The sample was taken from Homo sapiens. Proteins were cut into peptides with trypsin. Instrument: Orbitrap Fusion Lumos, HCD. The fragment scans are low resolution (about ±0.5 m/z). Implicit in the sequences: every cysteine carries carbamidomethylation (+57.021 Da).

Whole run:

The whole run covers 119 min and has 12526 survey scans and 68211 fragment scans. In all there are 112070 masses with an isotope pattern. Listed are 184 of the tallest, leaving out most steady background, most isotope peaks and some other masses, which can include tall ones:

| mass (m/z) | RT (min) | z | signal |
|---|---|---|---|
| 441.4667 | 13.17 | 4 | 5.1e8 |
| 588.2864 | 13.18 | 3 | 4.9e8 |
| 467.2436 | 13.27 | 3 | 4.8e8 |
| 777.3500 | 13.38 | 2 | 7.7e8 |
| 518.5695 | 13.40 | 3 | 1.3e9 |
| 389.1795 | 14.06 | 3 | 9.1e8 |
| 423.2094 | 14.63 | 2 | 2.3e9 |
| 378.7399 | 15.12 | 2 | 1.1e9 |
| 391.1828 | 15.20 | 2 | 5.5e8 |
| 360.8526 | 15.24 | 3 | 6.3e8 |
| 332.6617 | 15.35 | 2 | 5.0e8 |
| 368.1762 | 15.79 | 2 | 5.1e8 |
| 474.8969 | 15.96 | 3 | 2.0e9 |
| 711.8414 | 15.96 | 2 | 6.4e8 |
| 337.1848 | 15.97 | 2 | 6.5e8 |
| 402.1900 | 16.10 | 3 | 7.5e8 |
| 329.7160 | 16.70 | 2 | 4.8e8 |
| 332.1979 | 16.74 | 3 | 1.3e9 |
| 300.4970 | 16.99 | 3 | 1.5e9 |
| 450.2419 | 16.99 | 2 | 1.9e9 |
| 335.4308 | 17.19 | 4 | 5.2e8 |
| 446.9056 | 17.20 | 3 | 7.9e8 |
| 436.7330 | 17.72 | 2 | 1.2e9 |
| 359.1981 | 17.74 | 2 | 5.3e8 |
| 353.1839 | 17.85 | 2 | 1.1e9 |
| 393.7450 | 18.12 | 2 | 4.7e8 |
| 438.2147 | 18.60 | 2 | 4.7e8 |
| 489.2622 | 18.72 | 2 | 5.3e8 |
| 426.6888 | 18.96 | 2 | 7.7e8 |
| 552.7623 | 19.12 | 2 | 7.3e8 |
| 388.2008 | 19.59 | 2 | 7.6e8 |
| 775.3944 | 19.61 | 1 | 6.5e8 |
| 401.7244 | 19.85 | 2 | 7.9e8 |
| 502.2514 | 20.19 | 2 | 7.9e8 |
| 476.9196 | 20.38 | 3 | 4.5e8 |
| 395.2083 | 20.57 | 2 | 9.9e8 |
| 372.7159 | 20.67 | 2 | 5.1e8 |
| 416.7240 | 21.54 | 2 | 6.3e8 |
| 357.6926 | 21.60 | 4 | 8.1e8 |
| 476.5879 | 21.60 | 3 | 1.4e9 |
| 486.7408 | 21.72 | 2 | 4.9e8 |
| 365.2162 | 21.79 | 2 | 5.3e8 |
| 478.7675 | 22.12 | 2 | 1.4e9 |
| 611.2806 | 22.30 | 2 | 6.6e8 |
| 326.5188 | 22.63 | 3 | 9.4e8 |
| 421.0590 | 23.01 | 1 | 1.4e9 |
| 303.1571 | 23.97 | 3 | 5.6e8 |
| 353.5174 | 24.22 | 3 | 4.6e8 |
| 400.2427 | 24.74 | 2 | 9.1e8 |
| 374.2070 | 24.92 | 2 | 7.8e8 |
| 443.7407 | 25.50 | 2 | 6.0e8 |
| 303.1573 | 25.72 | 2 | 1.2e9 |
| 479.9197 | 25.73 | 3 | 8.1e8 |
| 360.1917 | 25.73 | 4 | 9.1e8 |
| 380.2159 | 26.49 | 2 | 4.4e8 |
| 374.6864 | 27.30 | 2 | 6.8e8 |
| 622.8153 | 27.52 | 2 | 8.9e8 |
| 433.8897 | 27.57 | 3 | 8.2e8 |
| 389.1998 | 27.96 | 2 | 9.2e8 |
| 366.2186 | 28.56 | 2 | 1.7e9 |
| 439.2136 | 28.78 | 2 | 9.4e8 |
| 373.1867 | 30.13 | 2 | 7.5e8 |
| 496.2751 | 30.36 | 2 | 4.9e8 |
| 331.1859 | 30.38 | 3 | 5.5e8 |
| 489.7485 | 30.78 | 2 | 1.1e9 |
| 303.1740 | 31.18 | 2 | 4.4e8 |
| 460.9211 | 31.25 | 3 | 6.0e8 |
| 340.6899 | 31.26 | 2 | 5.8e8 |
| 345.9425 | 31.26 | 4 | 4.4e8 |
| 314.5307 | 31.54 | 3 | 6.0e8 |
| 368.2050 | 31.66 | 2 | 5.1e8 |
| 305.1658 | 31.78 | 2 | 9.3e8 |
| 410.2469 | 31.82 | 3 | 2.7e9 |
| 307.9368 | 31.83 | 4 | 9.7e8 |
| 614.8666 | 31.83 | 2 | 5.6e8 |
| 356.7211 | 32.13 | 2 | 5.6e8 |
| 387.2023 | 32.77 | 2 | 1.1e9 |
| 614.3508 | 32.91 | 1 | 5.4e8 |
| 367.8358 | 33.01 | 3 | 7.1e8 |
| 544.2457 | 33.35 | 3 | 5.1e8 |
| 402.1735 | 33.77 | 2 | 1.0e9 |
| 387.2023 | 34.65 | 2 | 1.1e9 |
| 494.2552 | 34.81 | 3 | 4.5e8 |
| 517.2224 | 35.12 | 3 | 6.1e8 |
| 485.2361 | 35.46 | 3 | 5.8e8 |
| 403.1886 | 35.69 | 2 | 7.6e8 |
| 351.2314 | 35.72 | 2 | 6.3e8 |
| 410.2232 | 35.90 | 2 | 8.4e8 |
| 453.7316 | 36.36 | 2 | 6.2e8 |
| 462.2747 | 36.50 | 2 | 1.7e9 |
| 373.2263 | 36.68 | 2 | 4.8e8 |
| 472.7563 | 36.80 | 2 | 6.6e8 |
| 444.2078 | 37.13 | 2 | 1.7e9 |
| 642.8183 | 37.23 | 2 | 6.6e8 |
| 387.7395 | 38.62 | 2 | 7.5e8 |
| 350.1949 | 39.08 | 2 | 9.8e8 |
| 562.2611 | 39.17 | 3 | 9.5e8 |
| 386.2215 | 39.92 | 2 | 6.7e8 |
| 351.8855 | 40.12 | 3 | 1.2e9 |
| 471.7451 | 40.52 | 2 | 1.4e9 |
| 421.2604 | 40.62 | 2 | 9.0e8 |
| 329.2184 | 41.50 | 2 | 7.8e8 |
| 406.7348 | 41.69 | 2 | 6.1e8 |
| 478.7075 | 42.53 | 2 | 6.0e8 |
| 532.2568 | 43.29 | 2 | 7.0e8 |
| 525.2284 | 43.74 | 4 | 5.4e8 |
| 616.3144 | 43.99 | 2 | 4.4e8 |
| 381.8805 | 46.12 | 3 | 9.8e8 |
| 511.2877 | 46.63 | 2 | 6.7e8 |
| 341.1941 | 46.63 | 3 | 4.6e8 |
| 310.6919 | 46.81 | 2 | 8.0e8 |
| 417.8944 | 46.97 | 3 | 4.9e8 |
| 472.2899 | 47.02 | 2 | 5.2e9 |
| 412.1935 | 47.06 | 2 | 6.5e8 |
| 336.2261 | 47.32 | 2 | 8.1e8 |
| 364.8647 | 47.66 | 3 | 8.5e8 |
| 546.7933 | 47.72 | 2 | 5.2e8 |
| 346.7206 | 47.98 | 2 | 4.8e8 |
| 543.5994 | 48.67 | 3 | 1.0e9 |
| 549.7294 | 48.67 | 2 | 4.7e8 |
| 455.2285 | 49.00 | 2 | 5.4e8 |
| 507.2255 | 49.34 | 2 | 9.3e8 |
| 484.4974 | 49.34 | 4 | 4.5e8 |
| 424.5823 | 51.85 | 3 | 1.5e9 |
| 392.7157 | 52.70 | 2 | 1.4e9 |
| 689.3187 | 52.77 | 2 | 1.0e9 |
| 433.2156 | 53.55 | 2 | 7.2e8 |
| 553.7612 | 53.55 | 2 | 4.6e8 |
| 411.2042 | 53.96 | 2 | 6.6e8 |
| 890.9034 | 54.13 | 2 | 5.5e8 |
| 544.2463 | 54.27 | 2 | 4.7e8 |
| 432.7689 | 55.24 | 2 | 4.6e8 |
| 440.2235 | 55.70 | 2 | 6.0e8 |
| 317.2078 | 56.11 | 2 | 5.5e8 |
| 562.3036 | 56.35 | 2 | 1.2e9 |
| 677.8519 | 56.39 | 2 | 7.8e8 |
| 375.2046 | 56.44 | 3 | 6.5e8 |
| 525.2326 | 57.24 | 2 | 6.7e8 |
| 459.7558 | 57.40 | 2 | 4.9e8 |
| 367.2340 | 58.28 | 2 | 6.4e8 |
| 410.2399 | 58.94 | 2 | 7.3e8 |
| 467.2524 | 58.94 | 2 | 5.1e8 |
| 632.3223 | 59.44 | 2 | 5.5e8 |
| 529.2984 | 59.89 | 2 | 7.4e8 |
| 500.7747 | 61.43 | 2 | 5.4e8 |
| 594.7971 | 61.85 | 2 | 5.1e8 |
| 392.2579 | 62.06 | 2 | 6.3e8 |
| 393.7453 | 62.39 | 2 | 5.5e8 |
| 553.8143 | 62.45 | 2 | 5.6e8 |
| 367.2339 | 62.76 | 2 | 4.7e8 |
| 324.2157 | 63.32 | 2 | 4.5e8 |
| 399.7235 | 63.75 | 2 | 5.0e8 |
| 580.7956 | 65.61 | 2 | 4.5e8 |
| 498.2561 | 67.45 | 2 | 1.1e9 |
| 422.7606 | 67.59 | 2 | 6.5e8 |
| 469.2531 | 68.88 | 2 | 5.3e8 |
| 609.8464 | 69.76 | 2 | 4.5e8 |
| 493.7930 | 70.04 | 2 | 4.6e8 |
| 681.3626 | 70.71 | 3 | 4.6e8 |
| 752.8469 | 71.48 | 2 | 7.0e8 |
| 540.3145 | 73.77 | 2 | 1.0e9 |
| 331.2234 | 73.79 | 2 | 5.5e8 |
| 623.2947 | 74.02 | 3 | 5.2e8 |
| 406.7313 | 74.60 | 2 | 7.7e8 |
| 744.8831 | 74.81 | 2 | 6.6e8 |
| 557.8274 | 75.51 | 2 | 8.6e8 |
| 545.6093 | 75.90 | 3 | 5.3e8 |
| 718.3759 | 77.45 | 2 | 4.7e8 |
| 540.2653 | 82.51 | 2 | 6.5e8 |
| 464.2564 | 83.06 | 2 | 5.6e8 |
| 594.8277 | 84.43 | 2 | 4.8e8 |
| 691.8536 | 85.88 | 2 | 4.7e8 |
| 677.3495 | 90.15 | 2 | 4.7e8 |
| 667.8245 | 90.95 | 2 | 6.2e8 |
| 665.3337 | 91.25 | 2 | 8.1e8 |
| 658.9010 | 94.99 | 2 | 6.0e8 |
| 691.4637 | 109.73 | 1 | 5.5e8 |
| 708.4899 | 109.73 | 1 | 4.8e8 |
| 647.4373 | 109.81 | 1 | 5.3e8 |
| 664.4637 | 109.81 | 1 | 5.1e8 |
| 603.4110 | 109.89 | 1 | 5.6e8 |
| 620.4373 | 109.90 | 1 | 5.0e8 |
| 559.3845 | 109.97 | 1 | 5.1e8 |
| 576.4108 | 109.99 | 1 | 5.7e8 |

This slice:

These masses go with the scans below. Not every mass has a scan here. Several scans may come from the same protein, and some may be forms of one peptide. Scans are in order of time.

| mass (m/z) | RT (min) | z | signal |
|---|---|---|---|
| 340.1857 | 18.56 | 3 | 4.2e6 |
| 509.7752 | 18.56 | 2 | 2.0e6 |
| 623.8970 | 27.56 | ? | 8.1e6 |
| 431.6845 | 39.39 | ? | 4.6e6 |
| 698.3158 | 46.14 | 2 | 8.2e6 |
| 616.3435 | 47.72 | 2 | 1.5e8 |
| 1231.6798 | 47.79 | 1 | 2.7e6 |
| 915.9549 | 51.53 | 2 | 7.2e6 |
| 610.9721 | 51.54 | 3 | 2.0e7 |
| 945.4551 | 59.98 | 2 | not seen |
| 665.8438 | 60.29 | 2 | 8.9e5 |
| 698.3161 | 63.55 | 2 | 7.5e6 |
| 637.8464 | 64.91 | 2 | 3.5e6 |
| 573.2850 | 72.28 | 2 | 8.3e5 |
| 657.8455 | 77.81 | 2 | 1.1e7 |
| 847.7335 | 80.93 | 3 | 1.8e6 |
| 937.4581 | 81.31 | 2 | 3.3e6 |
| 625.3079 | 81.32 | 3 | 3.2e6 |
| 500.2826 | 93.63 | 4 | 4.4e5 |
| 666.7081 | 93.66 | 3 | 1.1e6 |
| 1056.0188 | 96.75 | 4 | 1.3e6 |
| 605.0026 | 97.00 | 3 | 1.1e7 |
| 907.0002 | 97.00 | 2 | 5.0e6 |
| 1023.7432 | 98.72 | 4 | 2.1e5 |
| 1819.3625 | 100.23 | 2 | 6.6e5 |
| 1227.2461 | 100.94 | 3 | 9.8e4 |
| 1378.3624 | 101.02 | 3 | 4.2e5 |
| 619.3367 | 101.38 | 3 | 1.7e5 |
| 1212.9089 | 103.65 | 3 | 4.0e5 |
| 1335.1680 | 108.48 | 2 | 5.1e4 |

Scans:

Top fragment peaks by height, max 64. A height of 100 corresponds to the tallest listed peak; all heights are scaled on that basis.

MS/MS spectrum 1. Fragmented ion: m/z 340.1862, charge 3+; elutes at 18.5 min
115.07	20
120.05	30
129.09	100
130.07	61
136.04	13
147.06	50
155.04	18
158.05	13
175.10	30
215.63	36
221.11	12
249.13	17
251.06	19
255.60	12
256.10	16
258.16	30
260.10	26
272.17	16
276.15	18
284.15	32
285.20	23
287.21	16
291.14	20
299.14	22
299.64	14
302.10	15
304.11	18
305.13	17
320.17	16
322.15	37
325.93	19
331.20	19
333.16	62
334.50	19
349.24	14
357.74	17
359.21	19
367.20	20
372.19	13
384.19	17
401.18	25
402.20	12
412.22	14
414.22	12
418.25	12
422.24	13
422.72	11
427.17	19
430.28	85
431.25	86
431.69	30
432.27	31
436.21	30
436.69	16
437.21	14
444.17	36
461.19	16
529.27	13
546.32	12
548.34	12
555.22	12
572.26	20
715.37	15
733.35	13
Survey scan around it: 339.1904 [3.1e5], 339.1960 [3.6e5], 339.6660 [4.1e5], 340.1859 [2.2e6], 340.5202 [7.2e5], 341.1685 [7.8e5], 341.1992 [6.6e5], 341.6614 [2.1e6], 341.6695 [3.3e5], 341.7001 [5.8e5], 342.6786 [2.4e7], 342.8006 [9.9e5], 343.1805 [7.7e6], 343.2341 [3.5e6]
Explained peaks: 147.06 [y1] | 276.15 [y2] | 333.16 [y3] | 430.28 [y4] | 215.63 [y4 2+] | 357.74 [y6 2+] | 431.25 [y7 2+] | 158.05 [b1] | 461.19 [b3] | 372.19 [b6 2+] | 436.69 [b7 2+] | 129.09 [y1-H2O] | 120.05 [imm. F]
Peptide: (+43.01)-NFRKPGEK [strong]
Protein: Non-POU domain-containing octamer-binding protein (NONO, Q15233)

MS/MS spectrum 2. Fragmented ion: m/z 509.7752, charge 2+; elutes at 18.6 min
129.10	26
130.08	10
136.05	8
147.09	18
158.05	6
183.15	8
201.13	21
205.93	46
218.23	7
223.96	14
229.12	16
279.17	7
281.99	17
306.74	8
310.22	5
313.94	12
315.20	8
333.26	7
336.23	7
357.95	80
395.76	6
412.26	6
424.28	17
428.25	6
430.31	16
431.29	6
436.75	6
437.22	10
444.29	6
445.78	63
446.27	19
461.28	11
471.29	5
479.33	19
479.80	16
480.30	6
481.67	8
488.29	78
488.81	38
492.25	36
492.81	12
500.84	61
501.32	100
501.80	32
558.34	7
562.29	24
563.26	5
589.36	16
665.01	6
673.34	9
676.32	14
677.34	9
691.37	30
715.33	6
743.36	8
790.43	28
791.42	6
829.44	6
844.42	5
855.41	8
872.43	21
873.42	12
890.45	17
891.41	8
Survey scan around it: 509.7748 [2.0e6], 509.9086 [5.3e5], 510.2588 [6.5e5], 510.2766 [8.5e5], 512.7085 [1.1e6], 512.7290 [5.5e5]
Same neutral mass as scan 1, in a different charge state and at about the same time. Shared peaks include scan 1's b1, b3, y1, y3, y4 and y6 2+.
Explained peaks: 147.09 [y1] | 333.26 [y3] | 430.31 [y4] | 558.34 [y5] | 357.95 [y6 2+] | 158.05 [b1] | 461.28 [b3] | 589.36 [b4] | 743.36 [b6] | 872.43 [b7] | 129.10 [y1-H2O] | 315.20 [y3-H2O] | 412.26 [y4-H2O] | 444.29 [b3-NH3] | 855.41 [b7-NH3] | 500.84 [parent-H2O 2+] | 873.42 [b7 isotope]
Peptide: (+43.01)-NFRKPGEK [strong]
Protein: Non-POU domain-containing octamer-binding protein (NONO, Q15233)

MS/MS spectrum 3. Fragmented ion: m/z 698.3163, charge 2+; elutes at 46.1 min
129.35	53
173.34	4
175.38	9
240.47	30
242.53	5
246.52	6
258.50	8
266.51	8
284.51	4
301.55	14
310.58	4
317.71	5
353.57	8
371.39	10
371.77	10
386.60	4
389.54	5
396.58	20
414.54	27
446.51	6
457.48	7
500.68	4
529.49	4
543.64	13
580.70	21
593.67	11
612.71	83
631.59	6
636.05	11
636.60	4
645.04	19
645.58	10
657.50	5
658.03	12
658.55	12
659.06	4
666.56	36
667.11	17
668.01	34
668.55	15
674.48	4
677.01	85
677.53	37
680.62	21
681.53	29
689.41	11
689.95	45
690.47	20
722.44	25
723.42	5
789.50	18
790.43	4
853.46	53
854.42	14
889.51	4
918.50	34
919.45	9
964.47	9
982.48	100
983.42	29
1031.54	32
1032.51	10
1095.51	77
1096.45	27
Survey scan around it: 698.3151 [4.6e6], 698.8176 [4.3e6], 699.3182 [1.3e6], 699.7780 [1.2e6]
Explained peaks: 175.38 [y1] | 446.51 [y4] | 722.44 [y6] | 853.46 [y7] | 982.48 [y8] | 1095.51 [y9] | 612.71 [y10 2+] | 173.34 [b1] | 674.48 [b5] | 964.47 [y8-H2O] | 657.50 [b5-NH3] | 689.41 [parent-H2O 2+] | 723.42 [y6 isotope] | 854.42 [y7 isotope] | 983.42 [y8 isotope] | 1096.45 [y9 isotope]
Peptide: (+43.01)-EKLEMEM(+15.99)EAAR [moderate]
Protein: Non-POU domain-containing octamer-binding protein (NONO, Q15233), if the peptide is right

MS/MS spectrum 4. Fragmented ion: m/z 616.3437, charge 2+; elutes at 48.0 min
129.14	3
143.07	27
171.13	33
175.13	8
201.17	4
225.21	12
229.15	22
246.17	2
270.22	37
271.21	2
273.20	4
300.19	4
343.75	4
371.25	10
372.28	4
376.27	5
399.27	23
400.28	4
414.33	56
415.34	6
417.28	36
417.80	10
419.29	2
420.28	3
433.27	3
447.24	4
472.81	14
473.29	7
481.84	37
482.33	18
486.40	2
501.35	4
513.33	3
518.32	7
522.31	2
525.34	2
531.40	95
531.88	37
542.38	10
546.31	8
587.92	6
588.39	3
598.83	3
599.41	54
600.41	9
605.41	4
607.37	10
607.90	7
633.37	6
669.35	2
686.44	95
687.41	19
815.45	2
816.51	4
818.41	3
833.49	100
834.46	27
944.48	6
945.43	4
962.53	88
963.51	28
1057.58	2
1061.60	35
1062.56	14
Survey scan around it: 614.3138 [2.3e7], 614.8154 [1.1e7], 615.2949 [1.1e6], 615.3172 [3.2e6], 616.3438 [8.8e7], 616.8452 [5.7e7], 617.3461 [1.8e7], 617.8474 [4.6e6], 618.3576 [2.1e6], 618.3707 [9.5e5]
Explained peaks: 175.13 [y1] | 246.17 [y2] | 414.33 [y4] | 542.38 [y5] | 599.41 [y6] | 686.44 [y7] | 343.75 [y7 2+] | 833.49 [y8] | 417.28 [y8 2+] | 962.53 [y9] | 481.84 [y9 2+] | 1061.60 [y10] | 531.40 [y10 2+] | 587.92 [y11 2+] | 171.13 [b2] | 270.22 [b3] | 399.27 [b4] | 546.31 [b5] | 633.37 [b6] | 818.41 [b8] | 1057.58 [b11] | 229.15 [y2-NH3] | 525.34 [y5-NH3] | 669.35 [y7-NH3] | 815.45 [y8-H2O] | 816.51 [y8-NH3] | 944.48 [y9-H2O] | 472.81 [y9-H2O 2+] | 143.07 [a2] | 371.25 [a4] | 518.32 [a5] | 605.41 [a6] | 607.37 [parent-H2O 2+] | 400.28 [b4 isotope] | 415.34 [y4 isotope] | 600.41 [y6 isotope] | 687.41 [y7 isotope] | 834.46 [y8 isotope] | 963.51 [y9 isotope] | 1062.56 [y10 isotope]
Peptide: GIVEFSGKPAAR [very strong]
Protein: Non-POU domain-containing octamer-binding protein (NONO, Q15233)

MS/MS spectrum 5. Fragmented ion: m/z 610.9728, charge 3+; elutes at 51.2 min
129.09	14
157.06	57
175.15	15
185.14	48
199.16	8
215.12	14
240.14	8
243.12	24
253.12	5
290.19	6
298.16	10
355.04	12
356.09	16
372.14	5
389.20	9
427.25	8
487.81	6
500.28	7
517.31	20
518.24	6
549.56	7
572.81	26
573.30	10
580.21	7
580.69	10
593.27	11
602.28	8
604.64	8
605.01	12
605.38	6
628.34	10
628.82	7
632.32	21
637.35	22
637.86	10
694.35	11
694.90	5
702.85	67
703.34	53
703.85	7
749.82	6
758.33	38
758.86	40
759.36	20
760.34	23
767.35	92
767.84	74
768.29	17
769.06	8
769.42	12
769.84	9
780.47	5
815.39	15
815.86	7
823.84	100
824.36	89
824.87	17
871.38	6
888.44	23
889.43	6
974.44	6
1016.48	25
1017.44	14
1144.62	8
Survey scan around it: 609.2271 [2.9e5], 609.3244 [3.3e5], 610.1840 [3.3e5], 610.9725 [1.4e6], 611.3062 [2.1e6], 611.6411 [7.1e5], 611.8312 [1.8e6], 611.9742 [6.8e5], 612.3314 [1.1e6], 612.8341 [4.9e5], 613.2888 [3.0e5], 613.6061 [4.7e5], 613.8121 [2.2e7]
Explained peaks: 175.15 [y1] | 290.19 [y2] | 389.20 [y3] | 517.31 [y4] | 632.32 [y5] | 760.34 [y6] | 888.44 [y7] | 1016.48 [y8] | 1144.62 [y9] | 572.81 [y9 2+] | 637.35 [y10 2+] | 702.85 [y11 2+] | 767.35 [y12 2+] | 823.84 [y13 2+] | 185.14 [b2] | 298.16 [b3] | 427.25 [b4] | 628.34 [y10-H2O 2+] | 758.33 [y12-H2O 2+] | 157.06 [a2 or y1-H2O] | 605.01 [parent-H2O 3+] | 518.24 [y4 isotope] | 889.43 [y7 isotope] | 1017.44 [y8 isotope]
Peptide: ALIEMEKQQQDQVDR [very strong]
Protein: Non-POU domain-containing octamer-binding protein (NONO, Q15233)

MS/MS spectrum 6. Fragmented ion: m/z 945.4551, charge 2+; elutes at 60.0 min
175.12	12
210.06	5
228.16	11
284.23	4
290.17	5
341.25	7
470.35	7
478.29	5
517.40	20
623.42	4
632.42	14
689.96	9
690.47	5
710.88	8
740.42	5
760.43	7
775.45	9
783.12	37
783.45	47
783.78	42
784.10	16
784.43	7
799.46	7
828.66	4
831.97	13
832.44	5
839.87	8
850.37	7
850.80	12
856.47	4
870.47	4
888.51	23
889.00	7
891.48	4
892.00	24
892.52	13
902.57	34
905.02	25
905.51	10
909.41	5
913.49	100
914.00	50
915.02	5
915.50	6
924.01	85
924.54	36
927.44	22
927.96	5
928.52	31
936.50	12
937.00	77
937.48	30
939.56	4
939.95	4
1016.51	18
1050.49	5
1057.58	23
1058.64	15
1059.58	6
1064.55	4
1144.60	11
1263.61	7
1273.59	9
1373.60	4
Relative to scan 5, this peptide measures about 59.00 Da heavier. Recurring here: that scan's y1, y2, y4, y5, y6, y7, y8 and y9.
Explained peaks: 175.12 [y1] | 290.17 [y2] | 517.40 [y4] | 632.42 [y5] | 760.43 [y6] | 888.51 [y7] | 1016.51 [y8] | 1144.60 [y9] | 1273.59 [y10] | 710.88 [y11 2+] | 775.45 [y12 2+] | 831.97 [y13 2+] | 228.16 [b2] | 341.25 [b3] | 470.35 [b4] | 1373.60 [b11] | 870.47 [y7-H2O] | 210.06 [b2-H2O] | 856.47 [b7-H2O] | 936.50 [parent-H2O 2+]
Peptide: (+43.01)-ALIEM(+15.99)EKQQQDQVDR [moderate]
Protein: Non-POU domain-containing octamer-binding protein (NONO, Q15233), if the peptide is right

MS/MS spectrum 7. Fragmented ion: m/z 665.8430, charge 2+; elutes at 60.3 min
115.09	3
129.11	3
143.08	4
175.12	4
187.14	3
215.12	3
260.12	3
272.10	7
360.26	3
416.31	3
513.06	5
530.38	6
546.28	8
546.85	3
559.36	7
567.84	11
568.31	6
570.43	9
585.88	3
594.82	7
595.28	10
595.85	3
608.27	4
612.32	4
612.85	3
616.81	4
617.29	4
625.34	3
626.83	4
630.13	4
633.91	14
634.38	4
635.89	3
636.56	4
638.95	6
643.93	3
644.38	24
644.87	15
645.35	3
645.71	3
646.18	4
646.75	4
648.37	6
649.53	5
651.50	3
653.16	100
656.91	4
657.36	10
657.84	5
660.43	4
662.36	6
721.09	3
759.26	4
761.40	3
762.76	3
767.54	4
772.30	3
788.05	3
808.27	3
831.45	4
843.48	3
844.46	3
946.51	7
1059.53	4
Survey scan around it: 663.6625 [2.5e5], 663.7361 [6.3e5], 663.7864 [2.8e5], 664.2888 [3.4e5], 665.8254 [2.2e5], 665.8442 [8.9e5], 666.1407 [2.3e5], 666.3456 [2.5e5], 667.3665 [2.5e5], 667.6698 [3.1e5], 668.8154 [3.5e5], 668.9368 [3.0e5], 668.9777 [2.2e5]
Explained peaks: 360.26 [y3] | 570.43 [y5] | 831.45 [y7] | 946.51 [y8] | 1059.53 [y9] | 595.28 [y10 2+] | 143.08 [b1] | 272.10 [b2] | 761.40 [b6] | 129.11 [y1-H2O] | 187.14 [y2-NH3] | 115.09 [a1]
Peptide: (+43.01)-VELDNM(+15.99)PLRGK [weak]
Protein: Non-POU domain-containing octamer-binding protein (NONO, Q15233), if the peptide is right

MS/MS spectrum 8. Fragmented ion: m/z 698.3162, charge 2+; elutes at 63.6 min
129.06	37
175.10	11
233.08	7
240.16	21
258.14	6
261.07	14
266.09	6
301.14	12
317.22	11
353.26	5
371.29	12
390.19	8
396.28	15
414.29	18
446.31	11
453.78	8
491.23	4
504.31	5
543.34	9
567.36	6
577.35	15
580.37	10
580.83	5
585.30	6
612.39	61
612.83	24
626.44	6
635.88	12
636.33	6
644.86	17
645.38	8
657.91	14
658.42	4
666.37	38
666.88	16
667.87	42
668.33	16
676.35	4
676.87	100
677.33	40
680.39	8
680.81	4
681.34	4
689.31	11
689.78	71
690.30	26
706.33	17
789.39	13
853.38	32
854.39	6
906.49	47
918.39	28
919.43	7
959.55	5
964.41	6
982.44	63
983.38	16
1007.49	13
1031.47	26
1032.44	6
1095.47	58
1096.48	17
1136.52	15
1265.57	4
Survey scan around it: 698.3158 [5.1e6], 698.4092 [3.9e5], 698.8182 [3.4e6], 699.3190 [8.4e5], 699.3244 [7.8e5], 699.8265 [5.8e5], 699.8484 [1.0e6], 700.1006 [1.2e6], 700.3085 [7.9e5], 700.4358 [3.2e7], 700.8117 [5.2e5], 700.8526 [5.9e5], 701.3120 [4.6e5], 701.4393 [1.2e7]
Explained peaks: 175.10 [y1] | 317.22 [y3] | 446.31 [y4] | 577.35 [y5] | 706.33 [y6] | 853.38 [y7] | 982.44 [y8] | 1095.47 [y9] | 612.39 [y10 2+] | 301.14 [b2] | 414.29 [b3] | 543.34 [b4] | 690.30 [b5] | 964.41 [y8-H2O] | 396.28 [b3-H2O] | 854.39 [y7 isotope] | 983.38 [y8 isotope] | 1096.48 [y9 isotope]
Peptide: (+43.01)-EKLEM(+15.99)EMEAAR [moderate]
Protein: Non-POU domain-containing octamer-binding protein (NONO, Q15233), if the peptide is right

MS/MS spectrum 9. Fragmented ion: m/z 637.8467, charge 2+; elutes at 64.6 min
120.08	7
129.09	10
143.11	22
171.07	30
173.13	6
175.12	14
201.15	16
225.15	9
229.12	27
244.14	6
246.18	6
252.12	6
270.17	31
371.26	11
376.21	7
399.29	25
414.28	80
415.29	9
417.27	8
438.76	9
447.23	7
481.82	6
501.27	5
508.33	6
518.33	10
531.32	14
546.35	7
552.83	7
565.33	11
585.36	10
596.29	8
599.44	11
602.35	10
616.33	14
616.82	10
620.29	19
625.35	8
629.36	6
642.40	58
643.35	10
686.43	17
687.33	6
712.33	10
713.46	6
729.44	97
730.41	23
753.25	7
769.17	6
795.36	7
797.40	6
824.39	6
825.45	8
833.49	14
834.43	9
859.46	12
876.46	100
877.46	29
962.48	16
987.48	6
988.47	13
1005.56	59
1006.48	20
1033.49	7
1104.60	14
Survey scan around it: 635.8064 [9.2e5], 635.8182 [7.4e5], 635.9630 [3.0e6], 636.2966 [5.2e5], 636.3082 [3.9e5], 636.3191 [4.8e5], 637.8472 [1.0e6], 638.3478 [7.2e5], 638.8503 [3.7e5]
Against scan 4, the neutral mass is about 43.01 Da heavier. The peaks in common include scan 4's b2, b3, b4, b5, y1, y2 and y4. Moved by the same mass, divided by the ion's charge: that scan's y5 to 585.36, y6 to 642.40, y7 to 729.44, y8 to 876.46, y8 2+ to 438.76.
Explained peaks: 175.12 [y1] | 246.18 [y2] | 414.28 [y4] | 585.36 [y5] | 642.40 [y6] | 729.44 [y7] | 876.46 [y8] | 438.76 [y8 2+] | 1005.56 [y9] | 1104.60 [y10] | 552.83 [y10 2+] | 171.07 [b2] | 270.17 [b3] | 399.29 [b4] | 546.35 [b5] | 229.12 [y2-NH3] | 625.35 [y6-NH3] | 859.46 [y8-NH3] | 987.48 [y9-H2O] | 988.47 [y9-NH3] | 252.12 [b3-H2O] | 143.11 [a2] | 371.26 [a4] | 518.33 [a5] | 833.49 [a8] | 120.08 [imm. F] | 415.29 [y4 isotope] | 643.35 [y6 isotope] | 730.41 [y7 isotope] | 877.46 [y8 isotope] | 1006.48 [y9 isotope]
Peptide: GIVEFSGK(+43.01)PAAR [strong]
Protein: Non-POU domain-containing octamer-binding protein (NONO, Q15233)

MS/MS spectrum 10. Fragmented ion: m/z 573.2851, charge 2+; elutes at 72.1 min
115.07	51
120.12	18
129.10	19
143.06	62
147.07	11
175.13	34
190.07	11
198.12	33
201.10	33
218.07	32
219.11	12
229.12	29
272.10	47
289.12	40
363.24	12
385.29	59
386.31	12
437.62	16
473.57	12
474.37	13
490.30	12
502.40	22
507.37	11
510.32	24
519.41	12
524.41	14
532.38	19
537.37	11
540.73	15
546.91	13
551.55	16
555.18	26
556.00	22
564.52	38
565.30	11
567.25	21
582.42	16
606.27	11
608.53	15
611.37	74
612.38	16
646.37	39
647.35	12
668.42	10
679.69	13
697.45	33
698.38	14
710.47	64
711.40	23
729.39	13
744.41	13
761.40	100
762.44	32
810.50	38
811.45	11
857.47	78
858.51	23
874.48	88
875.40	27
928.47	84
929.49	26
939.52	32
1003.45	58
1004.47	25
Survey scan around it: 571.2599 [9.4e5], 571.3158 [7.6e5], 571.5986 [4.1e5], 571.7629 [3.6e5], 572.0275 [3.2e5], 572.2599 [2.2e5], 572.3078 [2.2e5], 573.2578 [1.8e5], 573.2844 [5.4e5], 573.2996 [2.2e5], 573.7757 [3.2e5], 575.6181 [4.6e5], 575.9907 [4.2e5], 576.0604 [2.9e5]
Explained peaks: 175.13 [y1] | 532.38 [y4] | 646.37 [y5] | 761.40 [y6] | 874.48 [y7] | 1003.45 [y8] | 502.40 [y8 2+] | 143.06 [b1] | 272.10 [b2] | 115.07 [a1] | 385.29 [y3 or b3] | 744.41 [y6-NH3 or b6-NH3] | 564.52 [parent-H2O 2+] | 647.35 [y5 isotope] | 762.44 [y6 isotope] | 875.40 [y7 isotope] | 1004.47 [y8 isotope]
Peptide: (+43.01)-VELDNM(+15.99)PLR [strong]
Protein: Non-POU domain-containing octamer-binding protein (NONO, Q15233)

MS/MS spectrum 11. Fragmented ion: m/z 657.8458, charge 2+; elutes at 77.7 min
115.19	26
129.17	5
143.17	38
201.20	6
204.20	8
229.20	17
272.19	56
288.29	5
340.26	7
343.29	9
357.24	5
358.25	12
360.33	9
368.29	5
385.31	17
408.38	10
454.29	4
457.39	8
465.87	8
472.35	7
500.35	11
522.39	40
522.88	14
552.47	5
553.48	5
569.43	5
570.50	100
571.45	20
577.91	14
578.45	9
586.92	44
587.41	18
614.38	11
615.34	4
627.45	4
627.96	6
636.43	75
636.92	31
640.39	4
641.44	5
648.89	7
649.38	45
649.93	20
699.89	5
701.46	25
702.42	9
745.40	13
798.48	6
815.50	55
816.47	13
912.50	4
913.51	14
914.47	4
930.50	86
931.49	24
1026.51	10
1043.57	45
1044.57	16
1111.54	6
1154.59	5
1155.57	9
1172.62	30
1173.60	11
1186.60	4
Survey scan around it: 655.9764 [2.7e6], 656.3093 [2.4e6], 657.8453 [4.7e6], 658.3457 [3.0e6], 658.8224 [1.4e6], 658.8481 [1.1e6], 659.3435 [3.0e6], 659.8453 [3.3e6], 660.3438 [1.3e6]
Against scan 10, this peptide measures about 169.12 Da heavier. The peaks in common include scan 10's b1 and b2. Shifted by that mass: that scan's y4 to 701.46 (y6 here), y5 to 815.50 (y7 here), y6 to 930.50 (y8 here), y7 to 1043.57 (y9 here), y8 to 1172.62 (y10 here).
Explained peaks: 204.20 [y2] | 360.33 [y3] | 570.50 [y5] | 701.46 [y6] | 815.50 [y7] | 408.38 [y7 2+] | 930.50 [y8] | 465.87 [y8 2+] | 1043.57 [y9] | 522.39 [y9 2+] | 1172.62 [y10] | 586.92 [y10 2+] | 143.17 [b1] | 272.19 [b2] | 385.31 [b3] | 500.35 [b4] | 614.38 [b5] | 745.40 [b6] | 1111.54 [b9] | 129.17 [y1-H2O] | 343.29 [y3-NH3] | 552.47 [y5-H2O] | 553.48 [y5-NH3] | 798.48 [y7-NH3] | 912.50 [y8-H2O] | 913.51 [y8-NH3] | 1026.51 [y9-NH3] | 1154.59 [y10-H2O] | 1155.57 [y10-NH3] | 577.91 [y10-H2O 2+] | 115.19 [a1] | 357.24 [a3] | 472.35 [a4] | 648.89 [parent-H2O 2+] | 571.45 [y5 isotope] | 615.34 [b5 isotope] | 702.42 [y6 isotope] | 816.47 [y7 isotope] | 914.47 [y8-NH3 isotope] | 931.49 [y8 isotope] | 1044.57 [y9 isotope] | 1173.60 [y10 isotope]
Peptide: (+43.01)-VELDNMPLRGK [strong]
Protein: Non-POU domain-containing octamer-binding protein (NONO, Q15233)

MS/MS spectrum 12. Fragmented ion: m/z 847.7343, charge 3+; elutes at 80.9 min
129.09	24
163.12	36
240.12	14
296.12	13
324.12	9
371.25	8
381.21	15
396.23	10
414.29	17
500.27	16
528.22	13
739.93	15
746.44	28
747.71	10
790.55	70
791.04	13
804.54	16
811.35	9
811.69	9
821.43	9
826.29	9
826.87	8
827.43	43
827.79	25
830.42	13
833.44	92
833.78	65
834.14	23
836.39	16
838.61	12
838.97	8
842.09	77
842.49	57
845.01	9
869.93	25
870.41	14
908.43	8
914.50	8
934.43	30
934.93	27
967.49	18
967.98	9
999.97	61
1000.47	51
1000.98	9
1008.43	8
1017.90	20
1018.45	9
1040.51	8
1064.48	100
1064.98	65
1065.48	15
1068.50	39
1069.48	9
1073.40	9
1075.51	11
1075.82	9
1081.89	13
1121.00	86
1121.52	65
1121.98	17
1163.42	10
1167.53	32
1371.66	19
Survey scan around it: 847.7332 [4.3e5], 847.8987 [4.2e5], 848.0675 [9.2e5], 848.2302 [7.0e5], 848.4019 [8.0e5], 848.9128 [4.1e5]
Explained peaks: 914.50 [y7] | 739.93 [y12 2+] | 804.54 [y13 2+] | 869.93 [y14 2+] | 934.93 [y15 2+] | 999.97 [y16 2+] | 1064.48 [y17 2+] | 1121.00 [y18 2+] | 414.29 [b3] | 396.23 [b3-H2O] | 842.09 [parent-H2O 3+]
Peptide: EK(+43.01)LEMEMEAARHEHQVMLMR [very weak]
Protein: Non-POU domain-containing octamer-binding protein (NONO, Q15233), if the peptide is right

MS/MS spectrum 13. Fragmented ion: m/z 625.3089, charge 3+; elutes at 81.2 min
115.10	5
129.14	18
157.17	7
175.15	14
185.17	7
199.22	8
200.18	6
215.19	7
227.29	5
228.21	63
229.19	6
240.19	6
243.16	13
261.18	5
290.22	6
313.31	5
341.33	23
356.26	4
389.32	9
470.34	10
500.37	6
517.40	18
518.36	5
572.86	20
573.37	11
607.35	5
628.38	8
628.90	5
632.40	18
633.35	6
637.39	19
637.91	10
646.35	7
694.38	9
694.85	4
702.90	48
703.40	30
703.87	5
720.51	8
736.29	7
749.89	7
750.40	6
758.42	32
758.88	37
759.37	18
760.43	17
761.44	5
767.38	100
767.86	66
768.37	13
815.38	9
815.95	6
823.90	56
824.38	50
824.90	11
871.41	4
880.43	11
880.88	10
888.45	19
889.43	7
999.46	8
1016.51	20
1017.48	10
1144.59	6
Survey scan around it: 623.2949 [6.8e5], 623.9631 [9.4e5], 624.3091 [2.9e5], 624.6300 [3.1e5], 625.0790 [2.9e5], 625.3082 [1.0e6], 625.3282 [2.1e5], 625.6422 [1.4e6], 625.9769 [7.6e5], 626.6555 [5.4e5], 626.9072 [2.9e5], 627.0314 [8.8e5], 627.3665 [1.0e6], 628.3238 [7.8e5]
Against scan 5, this peptide measures about 43.01 Da heavier. Shared peaks include scan 5's y7, y8, y9, y9 2+, y10 2+, y11 2+, y12 2+ and y13 2+. Shifted by that mass: scan 5's b2 to 228.21, b3 to 341.33, b4 to 470.34.
Explained peaks: 175.15 [y1] | 290.22 [y2] | 389.32 [y3] | 517.40 [y4] | 632.40 [y5] | 760.43 [y6] | 888.45 [y7] | 1016.51 [y8] | 1144.59 [y9] | 572.86 [y9 2+] | 637.39 [y10 2+] | 702.90 [y11 2+] | 767.38 [y12 2+] | 823.90 [y13 2+] | 880.43 [y14 2+] | 115.10 [b1] | 228.21 [b2] | 341.33 [b3] | 470.34 [b4] | 157.17 [y1-H2O] | 999.46 [y8-NH3] | 628.38 [y10-H2O 2+] | 758.42 [y12-H2O 2+] | 313.31 [a3] | 518.36 [y4 isotope] | 633.35 [y5 isotope] | 761.44 [y6 isotope] | 889.43 [y7 isotope] | 1017.48 [y8 isotope]
Peptide: (+43.01)-ALIEMEKQQQDQVDR [strong]
Protein: Non-POU domain-containing octamer-binding protein (NONO, Q15233)

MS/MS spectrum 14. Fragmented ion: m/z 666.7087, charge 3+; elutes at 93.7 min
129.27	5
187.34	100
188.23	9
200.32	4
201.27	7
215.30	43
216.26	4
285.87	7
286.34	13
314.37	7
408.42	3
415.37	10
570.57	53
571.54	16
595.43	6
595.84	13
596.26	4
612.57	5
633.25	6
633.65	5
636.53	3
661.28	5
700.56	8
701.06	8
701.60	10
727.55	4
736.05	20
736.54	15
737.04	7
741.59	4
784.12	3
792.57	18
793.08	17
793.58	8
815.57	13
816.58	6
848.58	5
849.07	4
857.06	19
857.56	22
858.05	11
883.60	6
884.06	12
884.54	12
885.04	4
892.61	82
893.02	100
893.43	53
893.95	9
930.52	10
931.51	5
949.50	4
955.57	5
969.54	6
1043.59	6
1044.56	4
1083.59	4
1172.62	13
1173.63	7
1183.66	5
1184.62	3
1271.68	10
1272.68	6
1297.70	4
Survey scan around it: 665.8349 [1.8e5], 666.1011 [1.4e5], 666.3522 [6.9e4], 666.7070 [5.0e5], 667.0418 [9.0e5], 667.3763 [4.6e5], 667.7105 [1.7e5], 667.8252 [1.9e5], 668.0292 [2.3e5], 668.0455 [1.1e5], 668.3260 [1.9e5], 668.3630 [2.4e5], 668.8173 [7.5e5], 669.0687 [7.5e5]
Compared with scan 11, this peptide measures about 683.43 Da heavier. The peaks in common include that scan's y5, y6, y7, y7 2+, y8, y9 and y10. Shifted by that mass: that scan's b2 to 955.57 (b9 here), b4 to 1183.66 (b11 here), b5 to 1297.70 (b12 here).
Explained peaks: 570.57 [y5] | 285.87 [y5 2+] | 701.60 [y6] | 815.57 [y7] | 408.42 [y7 2+] | 930.52 [y8] | 1043.59 [y9] | 1172.62 [y10] | 1271.68 [y11] | 636.53 [y11 2+] | 700.56 [y12 2+] | 736.05 [y13 2+] | 792.57 [y14 2+] | 857.06 [y15 2+] | 892.61 [y16 2+] | 215.30 [b2] | 286.34 [b3] | 415.37 [b4] | 727.55 [b7] | 955.57 [b9] | 1183.66 [b11] | 1297.70 [b12] | 129.27 [y1-H2O] | 883.60 [y16-H2O 2+] | 187.34 [a2] | 571.54 [y5 isotope] | 816.58 [y7 isotope] | 931.51 [y8 isotope] | 1044.56 [y9 isotope] | 1173.63 [y10 isotope] | 1184.62 [b11 isotope] | 1272.68 [y11 isotope]
Peptide: TLAEIAKVELDNMPLRGK [very strong]
Protein: Non-POU domain-containing octamer-binding protein (NONO, Q15233)

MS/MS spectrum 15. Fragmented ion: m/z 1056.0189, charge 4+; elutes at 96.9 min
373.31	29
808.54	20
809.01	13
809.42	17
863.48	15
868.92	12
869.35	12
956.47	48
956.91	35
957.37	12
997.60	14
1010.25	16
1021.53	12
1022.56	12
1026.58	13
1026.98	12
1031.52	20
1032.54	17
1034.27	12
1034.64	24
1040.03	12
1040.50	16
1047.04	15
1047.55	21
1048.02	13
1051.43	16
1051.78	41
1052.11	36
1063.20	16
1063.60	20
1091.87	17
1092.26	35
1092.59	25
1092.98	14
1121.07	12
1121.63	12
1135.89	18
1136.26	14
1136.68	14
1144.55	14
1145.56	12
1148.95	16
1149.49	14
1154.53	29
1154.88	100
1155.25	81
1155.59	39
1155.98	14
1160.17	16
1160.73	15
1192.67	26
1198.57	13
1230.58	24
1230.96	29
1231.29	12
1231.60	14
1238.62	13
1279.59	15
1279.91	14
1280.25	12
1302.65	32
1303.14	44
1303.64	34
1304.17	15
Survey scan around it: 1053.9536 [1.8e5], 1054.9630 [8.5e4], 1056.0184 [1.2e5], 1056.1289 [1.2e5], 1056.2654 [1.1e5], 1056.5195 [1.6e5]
Explained peaks: 373.31 [y3] | 1031.52 [y9] | 1144.55 [y10] | 808.54 [y14 2+] | 1148.95 [y20 2+] | 1040.50 [b18 2+] | 1238.62 [b22 2+] | 1303.14 [b23 2+] | 869.35 [b23 3+] | 1051.43 [parent-H2O 4+] | 1145.56 [y10 isotope]
Peptide: KALDRCSEGSFLLTTFPRPVTVEPMDQLDDEEGLPEK picked at isotope +1 [weak]
Protein: Non-POU domain-containing octamer-binding protein (NONO, Q15233), if the peptide is right

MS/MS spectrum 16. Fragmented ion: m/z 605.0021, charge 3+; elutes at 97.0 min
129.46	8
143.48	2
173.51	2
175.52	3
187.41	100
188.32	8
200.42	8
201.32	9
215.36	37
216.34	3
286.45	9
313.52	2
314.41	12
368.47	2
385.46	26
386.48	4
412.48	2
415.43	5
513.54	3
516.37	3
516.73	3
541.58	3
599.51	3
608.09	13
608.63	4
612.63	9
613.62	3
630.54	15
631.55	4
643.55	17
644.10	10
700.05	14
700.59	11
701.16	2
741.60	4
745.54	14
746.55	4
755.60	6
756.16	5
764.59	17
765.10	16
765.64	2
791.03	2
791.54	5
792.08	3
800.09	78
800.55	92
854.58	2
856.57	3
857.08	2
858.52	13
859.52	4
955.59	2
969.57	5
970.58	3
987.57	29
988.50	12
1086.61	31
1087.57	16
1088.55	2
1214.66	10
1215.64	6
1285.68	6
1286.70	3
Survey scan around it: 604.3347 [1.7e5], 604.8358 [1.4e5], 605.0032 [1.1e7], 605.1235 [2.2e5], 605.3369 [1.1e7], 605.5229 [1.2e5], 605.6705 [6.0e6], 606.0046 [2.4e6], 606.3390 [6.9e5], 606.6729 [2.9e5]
Compared with scan 14, the neutral mass is about 185.12 Da lighter. Shared peaks include scan 14's b2, b3, b4 and b9. Shifted by that mass: scan 14's y5 to 385.46 (y3 here), y6 to 516.37 (y4 here), y7 to 630.54 (y5 here), y8 to 745.54 (y6 here), y9 to 858.52 (y7 here).
Explained peaks: 385.46 [y3] | 516.37 [y4] | 630.54 [y5] | 745.54 [y6] | 858.52 [y7] | 987.57 [y8] | 1086.61 [y9] | 1214.66 [y10] | 608.09 [y10 2+] | 1285.68 [y11] | 643.55 [y11 2+] | 700.05 [y12 2+] | 764.59 [y13 2+] | 800.09 [y14 2+] | 856.57 [y15 2+] | 215.36 [b2] | 286.45 [b3] | 415.43 [b4] | 955.59 [b9] | 368.47 [y3-NH3] | 612.63 [y5-H2O] | 187.41 [a2] | 386.48 [y3 isotope] | 613.62 [y5-H2O isotope] | 631.55 [y5 isotope] | 746.55 [y6 isotope] | 859.52 [y7 isotope] | 988.50 [y8 isotope] | 1087.57 [y9 isotope] | 1215.64 [y10 isotope] | 1286.70 [y11 isotope]
Peptide: TLAEIAKVELDNMPLR [very strong]
Protein: Non-POU domain-containing octamer-binding protein (NONO, Q15233)

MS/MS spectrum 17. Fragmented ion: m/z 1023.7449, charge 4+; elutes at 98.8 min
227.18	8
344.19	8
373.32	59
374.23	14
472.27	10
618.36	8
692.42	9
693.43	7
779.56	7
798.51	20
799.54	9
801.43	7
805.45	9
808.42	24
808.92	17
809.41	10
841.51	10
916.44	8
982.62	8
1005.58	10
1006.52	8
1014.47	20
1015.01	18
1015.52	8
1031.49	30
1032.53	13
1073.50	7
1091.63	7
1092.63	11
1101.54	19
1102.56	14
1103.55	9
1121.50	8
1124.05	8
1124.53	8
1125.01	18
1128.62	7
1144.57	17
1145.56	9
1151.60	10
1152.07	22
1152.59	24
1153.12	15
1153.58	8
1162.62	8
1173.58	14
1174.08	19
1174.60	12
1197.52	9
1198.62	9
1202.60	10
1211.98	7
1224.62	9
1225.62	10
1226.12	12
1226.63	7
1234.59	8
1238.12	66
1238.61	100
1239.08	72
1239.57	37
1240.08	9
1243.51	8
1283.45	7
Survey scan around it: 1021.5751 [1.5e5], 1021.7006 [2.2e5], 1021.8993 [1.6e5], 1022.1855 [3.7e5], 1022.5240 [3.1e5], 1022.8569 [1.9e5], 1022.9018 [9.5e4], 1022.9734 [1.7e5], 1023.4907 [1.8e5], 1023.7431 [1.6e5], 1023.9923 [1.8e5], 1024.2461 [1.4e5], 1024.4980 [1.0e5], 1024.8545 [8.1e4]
Explained peaks: 373.32 [y3] | 801.43 [y7] | 916.44 [y8] | 1031.49 [y9] | 1144.57 [y10] | 808.42 [y14 2+] | 1197.52 [y21 2+] | 1239.08 [b22 2+] | 1014.47 [y9-NH3] | 374.23 [y3 isotope] | 1032.53 [y9 isotope] | 1145.56 [y10 isotope]
Peptide: ALDRCSEGSFLLTTFPRPVTVEPMDQLDDEEGLPEK [strong]
Protein: Non-POU domain-containing octamer-binding protein (NONO, Q15233)

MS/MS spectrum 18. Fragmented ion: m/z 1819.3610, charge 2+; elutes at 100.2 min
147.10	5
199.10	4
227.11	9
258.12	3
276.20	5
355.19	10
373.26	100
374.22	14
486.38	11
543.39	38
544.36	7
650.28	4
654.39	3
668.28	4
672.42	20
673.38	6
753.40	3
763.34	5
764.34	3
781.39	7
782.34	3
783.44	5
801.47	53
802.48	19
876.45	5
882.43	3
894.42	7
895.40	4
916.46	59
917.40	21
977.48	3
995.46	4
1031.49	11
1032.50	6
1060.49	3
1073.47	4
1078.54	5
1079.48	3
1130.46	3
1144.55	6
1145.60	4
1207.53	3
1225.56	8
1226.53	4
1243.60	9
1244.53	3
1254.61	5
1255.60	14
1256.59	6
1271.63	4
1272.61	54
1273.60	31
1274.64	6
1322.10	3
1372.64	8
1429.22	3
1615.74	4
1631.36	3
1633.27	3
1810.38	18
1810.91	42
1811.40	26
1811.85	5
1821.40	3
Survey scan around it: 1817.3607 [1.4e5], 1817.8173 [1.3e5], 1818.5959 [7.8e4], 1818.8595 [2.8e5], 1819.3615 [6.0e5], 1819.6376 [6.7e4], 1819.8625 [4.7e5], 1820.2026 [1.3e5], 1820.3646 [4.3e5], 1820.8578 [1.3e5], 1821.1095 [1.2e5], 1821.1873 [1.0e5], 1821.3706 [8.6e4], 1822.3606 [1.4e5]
Explained peaks: 147.10 [y1] | 276.20 [y2] | 373.26 [y3] | 486.38 [y4] | 543.39 [y5] | 672.42 [y6] | 801.47 [y7] | 916.46 [y8] | 1031.49 [y9] | 1144.55 [y10] | 1272.61 [y11] | 1615.74 [y14] | 1372.64 [y24 2+] | 668.28 [b6] | 781.39 [b7] | 894.42 [b8] | 995.46 [b9] | 1243.60 [b11] | 258.12 [y2-H2O] | 355.19 [y3-H2O] | 654.39 [y6-H2O] | 783.44 [y7-H2O] | 1254.61 [y11-H2O] | 1255.60 [y11-NH3] | 650.28 [b6-H2O] | 763.34 [b7-H2O] | 876.45 [b8-H2O] | 977.48 [b9-H2O] | 1078.54 [b10-H2O] | 1225.56 [b11-H2O] | 753.40 [a7] | 374.22 [y3 isotope] | 544.36 [y5 isotope] | 673.38 [y6 isotope] | 782.34 [b7 isotope] | 802.48 [y7 isotope] | 895.40 [b8 isotope] | 917.40 [y8 isotope] | 1032.50 [y9 isotope] | 1145.60 [y10 isotope] | 1226.53 [b11-H2O isotope] | 1244.53 [b11 isotope] | 1256.59 [y11-NH3 isotope] | 1273.60 [y11 isotope]
Peptide: CSEGSFLLTTFPRPVTVEPMDQLDDEEGLPEK picked at isotope +1 [moderate]; else CSEGSFLLTTFPRPVTVEPMDQ(+0.98)LDDEEGLPEK [very weak]
Protein: Non-POU domain-containing octamer-binding protein (NONO, Q15233)

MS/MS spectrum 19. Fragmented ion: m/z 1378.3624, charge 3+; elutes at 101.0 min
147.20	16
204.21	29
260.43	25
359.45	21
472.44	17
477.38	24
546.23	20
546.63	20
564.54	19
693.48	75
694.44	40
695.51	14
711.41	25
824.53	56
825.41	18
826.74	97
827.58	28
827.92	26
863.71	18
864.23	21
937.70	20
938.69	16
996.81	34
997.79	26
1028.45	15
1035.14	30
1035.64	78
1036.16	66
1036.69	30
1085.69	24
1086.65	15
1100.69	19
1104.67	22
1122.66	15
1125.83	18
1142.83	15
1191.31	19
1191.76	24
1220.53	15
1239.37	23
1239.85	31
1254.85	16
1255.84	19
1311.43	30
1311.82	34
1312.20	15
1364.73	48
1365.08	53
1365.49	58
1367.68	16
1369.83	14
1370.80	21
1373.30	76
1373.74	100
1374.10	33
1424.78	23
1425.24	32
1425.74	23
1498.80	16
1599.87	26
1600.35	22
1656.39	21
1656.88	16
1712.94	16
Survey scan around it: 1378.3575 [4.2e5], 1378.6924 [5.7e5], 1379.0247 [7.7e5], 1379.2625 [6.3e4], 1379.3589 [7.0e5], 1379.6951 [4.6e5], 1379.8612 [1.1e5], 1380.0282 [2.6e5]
Explained peaks: 147.20 [y1] | 260.43 [y2] | 359.45 [y3] | 472.44 [y4] | 826.74 [y7] | 996.81 [y9] | 1125.83 [y10] | 1254.85 [y11] | 1369.83 [y12] | 863.71 [y15 2+] | 1035.14 [y18 2+] | 204.21 [b1] | 477.38 [b4] | 711.41 [b6] | 824.53 [b7] | 546.23 [b5-H2O] | 1373.74 [b24-H2O 2+] | 825.41 [b7 isotope] | 827.58 [y7 isotope] | 997.79 [y9 isotope]
Peptide: (+43.01)-CSEGSFLLTTFPRPVTVEPMDQLDDEEGLPEKLVIK [very weak]
Protein: Non-POU domain-containing octamer-binding protein (NONO, Q15233), if the peptide is right

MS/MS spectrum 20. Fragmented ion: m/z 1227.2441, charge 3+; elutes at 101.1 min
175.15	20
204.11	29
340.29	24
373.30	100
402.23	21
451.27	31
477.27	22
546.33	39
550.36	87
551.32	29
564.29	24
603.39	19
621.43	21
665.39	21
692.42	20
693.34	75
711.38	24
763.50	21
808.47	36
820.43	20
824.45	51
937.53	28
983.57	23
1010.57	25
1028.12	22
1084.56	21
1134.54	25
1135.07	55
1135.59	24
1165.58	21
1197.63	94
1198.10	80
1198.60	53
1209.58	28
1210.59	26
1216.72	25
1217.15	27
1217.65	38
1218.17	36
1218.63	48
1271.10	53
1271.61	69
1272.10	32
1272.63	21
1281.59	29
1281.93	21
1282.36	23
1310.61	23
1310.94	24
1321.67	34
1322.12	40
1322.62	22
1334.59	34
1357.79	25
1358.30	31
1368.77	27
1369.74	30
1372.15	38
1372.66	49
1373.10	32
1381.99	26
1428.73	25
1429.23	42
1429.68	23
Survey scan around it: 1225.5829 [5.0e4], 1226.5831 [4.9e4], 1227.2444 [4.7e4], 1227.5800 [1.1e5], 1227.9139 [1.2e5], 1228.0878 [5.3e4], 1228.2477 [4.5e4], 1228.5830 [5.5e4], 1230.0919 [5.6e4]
Explained peaks: 373.30 [y3] | 808.47 [y14 2+] | 1197.63 [y21 2+] | 1271.61 [y22 2+] | 1322.12 [y23 2+] | 1372.15 [y24 2+] | 1428.73 [y25 2+] | 204.11 [b1] | 477.27 [b4] | 564.29 [b5] | 711.38 [b6] | 824.45 [b7] | 937.53 [b8] | 692.42 [b12 2+] | 402.23 [b3-H2O] | 546.33 [b5-H2O] | 693.34 [b6-H2O] | 1010.57 [a9]
Peptide: (+43.01)-CSEGSFLLTTFPRPVTVEPMDQLDDEEGLPEK [weak]
Protein: Non-POU domain-containing octamer-binding protein (NONO, Q15233), if the peptide is right

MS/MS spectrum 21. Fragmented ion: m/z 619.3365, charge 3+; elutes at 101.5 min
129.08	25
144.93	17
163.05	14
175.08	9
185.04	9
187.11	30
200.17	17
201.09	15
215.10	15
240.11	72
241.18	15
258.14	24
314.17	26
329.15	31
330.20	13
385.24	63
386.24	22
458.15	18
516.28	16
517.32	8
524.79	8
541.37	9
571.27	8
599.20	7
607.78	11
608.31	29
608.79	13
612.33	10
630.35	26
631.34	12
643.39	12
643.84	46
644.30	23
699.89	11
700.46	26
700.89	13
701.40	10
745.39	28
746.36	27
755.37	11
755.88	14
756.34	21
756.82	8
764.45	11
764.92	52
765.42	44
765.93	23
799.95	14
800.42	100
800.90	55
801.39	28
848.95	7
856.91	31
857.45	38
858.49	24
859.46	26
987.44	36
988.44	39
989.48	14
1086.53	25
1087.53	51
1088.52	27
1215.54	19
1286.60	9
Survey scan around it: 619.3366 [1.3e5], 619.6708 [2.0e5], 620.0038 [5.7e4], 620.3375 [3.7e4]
Relative to scan 16, the neutral mass is about 43.00 Da heavier. Shared peaks include that scan's y8, y9, y10 2+, y11 2+, y12 2+, y13 2+, y14 2+ and y15 2+. Moved by the same mass: that scan's b2 to 258.14, b3 to 329.15, b4 to 458.15.
Explained peaks: 175.08 [y1] | 385.24 [y3] | 516.28 [y4] | 630.35 [y5] | 745.39 [y6] | 987.44 [y8] | 1086.53 [y9] | 608.31 [y10 2+] | 643.84 [y11 2+] | 699.89 [y12 2+] | 764.45 [y13 2+] | 800.42 [y14 2+] | 856.91 [y15 2+] | 258.14 [b2] | 329.15 [b3] | 458.15 [b4] | 571.27 [b5] | 612.33 [y5-H2O] | 755.37 [y13-H2O 2+] | 240.11 [b2-H2O] | 144.93 [b1 or y2 2+] | 386.24 [y3 isotope] | 517.32 [y4 isotope] | 631.34 [y5 isotope]
Peptide: (+43.01)-TLAEIAKVELDNMPLR [strong]
Protein: Non-POU domain-containing octamer-binding protein (NONO, Q15233)

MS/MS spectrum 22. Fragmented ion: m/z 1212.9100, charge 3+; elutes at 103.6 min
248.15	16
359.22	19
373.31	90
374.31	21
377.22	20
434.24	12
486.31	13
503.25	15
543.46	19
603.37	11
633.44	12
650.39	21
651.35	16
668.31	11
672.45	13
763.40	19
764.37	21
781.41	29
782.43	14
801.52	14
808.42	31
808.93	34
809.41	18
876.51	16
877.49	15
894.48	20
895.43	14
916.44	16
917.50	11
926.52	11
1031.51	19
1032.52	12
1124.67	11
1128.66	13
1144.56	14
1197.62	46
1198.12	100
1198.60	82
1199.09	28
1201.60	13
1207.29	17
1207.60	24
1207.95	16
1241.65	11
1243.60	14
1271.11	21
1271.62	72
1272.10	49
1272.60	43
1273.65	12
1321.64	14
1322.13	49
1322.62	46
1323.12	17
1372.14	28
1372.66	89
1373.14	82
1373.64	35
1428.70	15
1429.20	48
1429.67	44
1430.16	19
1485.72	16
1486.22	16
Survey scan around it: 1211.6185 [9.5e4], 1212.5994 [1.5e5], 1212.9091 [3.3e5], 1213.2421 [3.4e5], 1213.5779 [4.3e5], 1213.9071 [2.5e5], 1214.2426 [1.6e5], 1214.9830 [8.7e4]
Relative to scan 17, the neutral mass is about 455.24 Da lighter. The peaks in common include that scan's y3, y7, y8, y9, y10, y14 2+ and y21 2+.
Explained peaks: 373.31 [y3] | 486.31 [y4] | 543.46 [y5] | 672.45 [y6] | 801.52 [y7] | 916.44 [y8] | 1031.51 [y9] | 1144.56 [y10] | 808.42 [y14 2+] | 1197.62 [y21 2+] | 1271.11 [y22 2+] | 1322.13 [y23 2+] | 1372.66 [y24 2+] | 1429.20 [y25 2+] | 1485.72 [y26 2+] | 248.15 [b2] | 377.22 [b3] | 434.24 [b4] | 668.31 [b6] | 781.41 [b7] | 894.48 [b8] | 1243.60 [b11] | 359.22 [b3-H2O] | 503.25 [b5-H2O] | 763.40 [b7-H2O] | 876.51 [b8-H2O] | 1322.62 [b12-H2O] | 1207.29 [parent-H2O 3+] | 374.31 [y3 isotope] | 782.43 [b7 isotope] | 895.43 [b8 isotope] | 917.50 [y8 isotope] | 1032.52 [y9 isotope]
Peptide: CSEGSFLLTTFPRPVTVEPMDQLDDEEGLPEK [very strong]
Protein: Non-POU domain-containing octamer-binding protein (NONO, Q15233)

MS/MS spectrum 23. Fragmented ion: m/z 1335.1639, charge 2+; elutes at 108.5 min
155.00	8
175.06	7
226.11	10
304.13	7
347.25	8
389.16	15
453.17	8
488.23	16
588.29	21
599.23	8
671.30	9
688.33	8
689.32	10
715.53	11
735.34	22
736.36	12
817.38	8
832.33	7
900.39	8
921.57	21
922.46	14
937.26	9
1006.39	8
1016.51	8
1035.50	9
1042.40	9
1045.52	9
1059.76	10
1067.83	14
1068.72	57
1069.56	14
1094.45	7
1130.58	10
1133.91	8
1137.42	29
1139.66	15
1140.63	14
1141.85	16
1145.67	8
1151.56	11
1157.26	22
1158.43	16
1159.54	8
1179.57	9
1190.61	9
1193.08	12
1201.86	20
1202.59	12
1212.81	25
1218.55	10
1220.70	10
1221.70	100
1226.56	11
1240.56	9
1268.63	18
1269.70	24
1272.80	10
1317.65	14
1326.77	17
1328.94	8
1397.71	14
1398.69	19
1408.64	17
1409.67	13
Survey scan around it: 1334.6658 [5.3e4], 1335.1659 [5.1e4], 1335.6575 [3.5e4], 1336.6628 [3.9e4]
Explained peaks: 175.06 [y1] | 304.13 [y2] | 588.29 [y5] | 735.34 [y6] | 921.57 [y8] | 1068.72 [y9] | 1139.66 [y10] | 1268.63 [y11] | 1397.71 [y12] | 1221.70 [y21 2+] | 453.17 [b4] | 715.53 [b6] | 1272.80 [b11] | 817.38 [y7-NH3] | 599.23 [b5-NH3] | 900.39 [b8-NH3] | 736.36 [y6 isotope] | 922.46 [y8 isotope] | 1069.56 [y9 isotope] | 1140.63 [y10 isotope]
Peptide: NLPQYVSN(+0.98)ELLEEAFSVFGQVER [weak]; else NLPQYVSNELLEEAFSVFGQVER picked at isotope +1 [very weak]
Protein: Non-POU domain-containing octamer-binding protein (NONO, Q15233)

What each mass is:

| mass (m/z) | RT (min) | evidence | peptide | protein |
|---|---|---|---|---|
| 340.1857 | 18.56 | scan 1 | (+43.01)-NFRKPGEK | NONO |
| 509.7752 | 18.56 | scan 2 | (+43.01)-NFRKPGEK | NONO |
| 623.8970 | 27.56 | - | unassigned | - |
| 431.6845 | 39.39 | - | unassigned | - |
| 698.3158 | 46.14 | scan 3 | (+43.01)-EKLEMEM(+15.99)EAAR (uncertain) | NONO, if the peptide is right |
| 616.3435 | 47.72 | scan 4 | GIVEFSGKPAAR | NONO |
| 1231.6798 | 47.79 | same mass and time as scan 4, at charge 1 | GIVEFSGKPAAR | NONO |
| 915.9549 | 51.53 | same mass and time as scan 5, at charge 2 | ALIEMEKQQQDQVDR | NONO |
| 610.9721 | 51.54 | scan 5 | ALIEMEKQQQDQVDR | NONO |
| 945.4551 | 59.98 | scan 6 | (+43.01)-ALIEM(+15.99)EKQQQDQVDR (uncertain) | NONO, if the peptide is right |
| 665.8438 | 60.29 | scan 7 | (+43.01)-VELDNM(+15.99)PLRGK (only a guess) | NONO, if the peptide is right |
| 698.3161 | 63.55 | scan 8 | (+43.01)-EKLEM(+15.99)EMEAAR (uncertain) | NONO, if the peptide is right |
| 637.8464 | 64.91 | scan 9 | GIVEFSGK(+43.01)PAAR | NONO |
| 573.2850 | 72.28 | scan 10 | (+43.01)-VELDNM(+15.99)PLR | NONO |
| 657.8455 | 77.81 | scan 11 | (+43.01)-VELDNMPLRGK | NONO |
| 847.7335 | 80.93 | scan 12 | EK(+43.01)LEMEMEAARHEHQVMLMR (only a guess) | NONO, if the peptide is right |
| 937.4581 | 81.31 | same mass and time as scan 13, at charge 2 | (+43.01)-ALIEMEKQQQDQVDR | NONO |
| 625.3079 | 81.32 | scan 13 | (+43.01)-ALIEMEKQQQDQVDR | NONO |
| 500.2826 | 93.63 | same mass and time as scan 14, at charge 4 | TLAEIAKVELDNMPLRGK | NONO |
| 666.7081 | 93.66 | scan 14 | TLAEIAKVELDNMPLRGK | NONO |
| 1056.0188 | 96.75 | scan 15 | KALDRCSEGSFLLTTFPRPVTVEPMDQLDDEEGLPEK picked at isotope +1 (uncertain) | NONO, if the peptide is right |
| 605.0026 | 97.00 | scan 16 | TLAEIAKVELDNMPLR | NONO |
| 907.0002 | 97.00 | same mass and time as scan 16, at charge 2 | TLAEIAKVELDNMPLR | NONO |
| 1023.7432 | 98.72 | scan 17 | ALDRCSEGSFLLTTFPRPVTVEPMDQLDDEEGLPEK | NONO |
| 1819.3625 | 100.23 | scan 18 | CSEGSFLLTTFPRPVTVEPMDQLDDEEGLPEK picked at isotope +1 (uncertain) | NONO |
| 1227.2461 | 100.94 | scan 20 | (+43.01)-CSEGSFLLTTFPRPVTVEPMDQLDDEEGLPEK (only a guess) | NONO, if the peptide is right |
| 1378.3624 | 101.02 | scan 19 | (+43.01)-CSEGSFLLTTFPRPVTVEPMDQLDDEEGLPEKLVIK (only a guess) | NONO, if the peptide is right |
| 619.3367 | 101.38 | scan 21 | (+43.01)-TLAEIAKVELDNMPLR | NONO |
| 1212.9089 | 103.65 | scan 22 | CSEGSFLLTTFPRPVTVEPMDQLDDEEGLPEK | NONO |
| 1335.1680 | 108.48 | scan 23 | NLPQYVSN(+0.98)ELLEEAFSVFGQVER (modification uncertain) | NONO |

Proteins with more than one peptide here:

- Scans 1, 2, 4, 5, 9, 10, 11, 13, 14, 16, 17, 18, 21, 22 and 23: 10 peptides of Non-POU domain-containing octamer-binding protein (NONO, Q15233). These scans cover residues 61-68, 120-137, 154-176, 191-202, 204-239 and 273-287 of its 471 residues. Scans 3, 6, 7, 8, 12, 15, 19 and 20 may belong here too.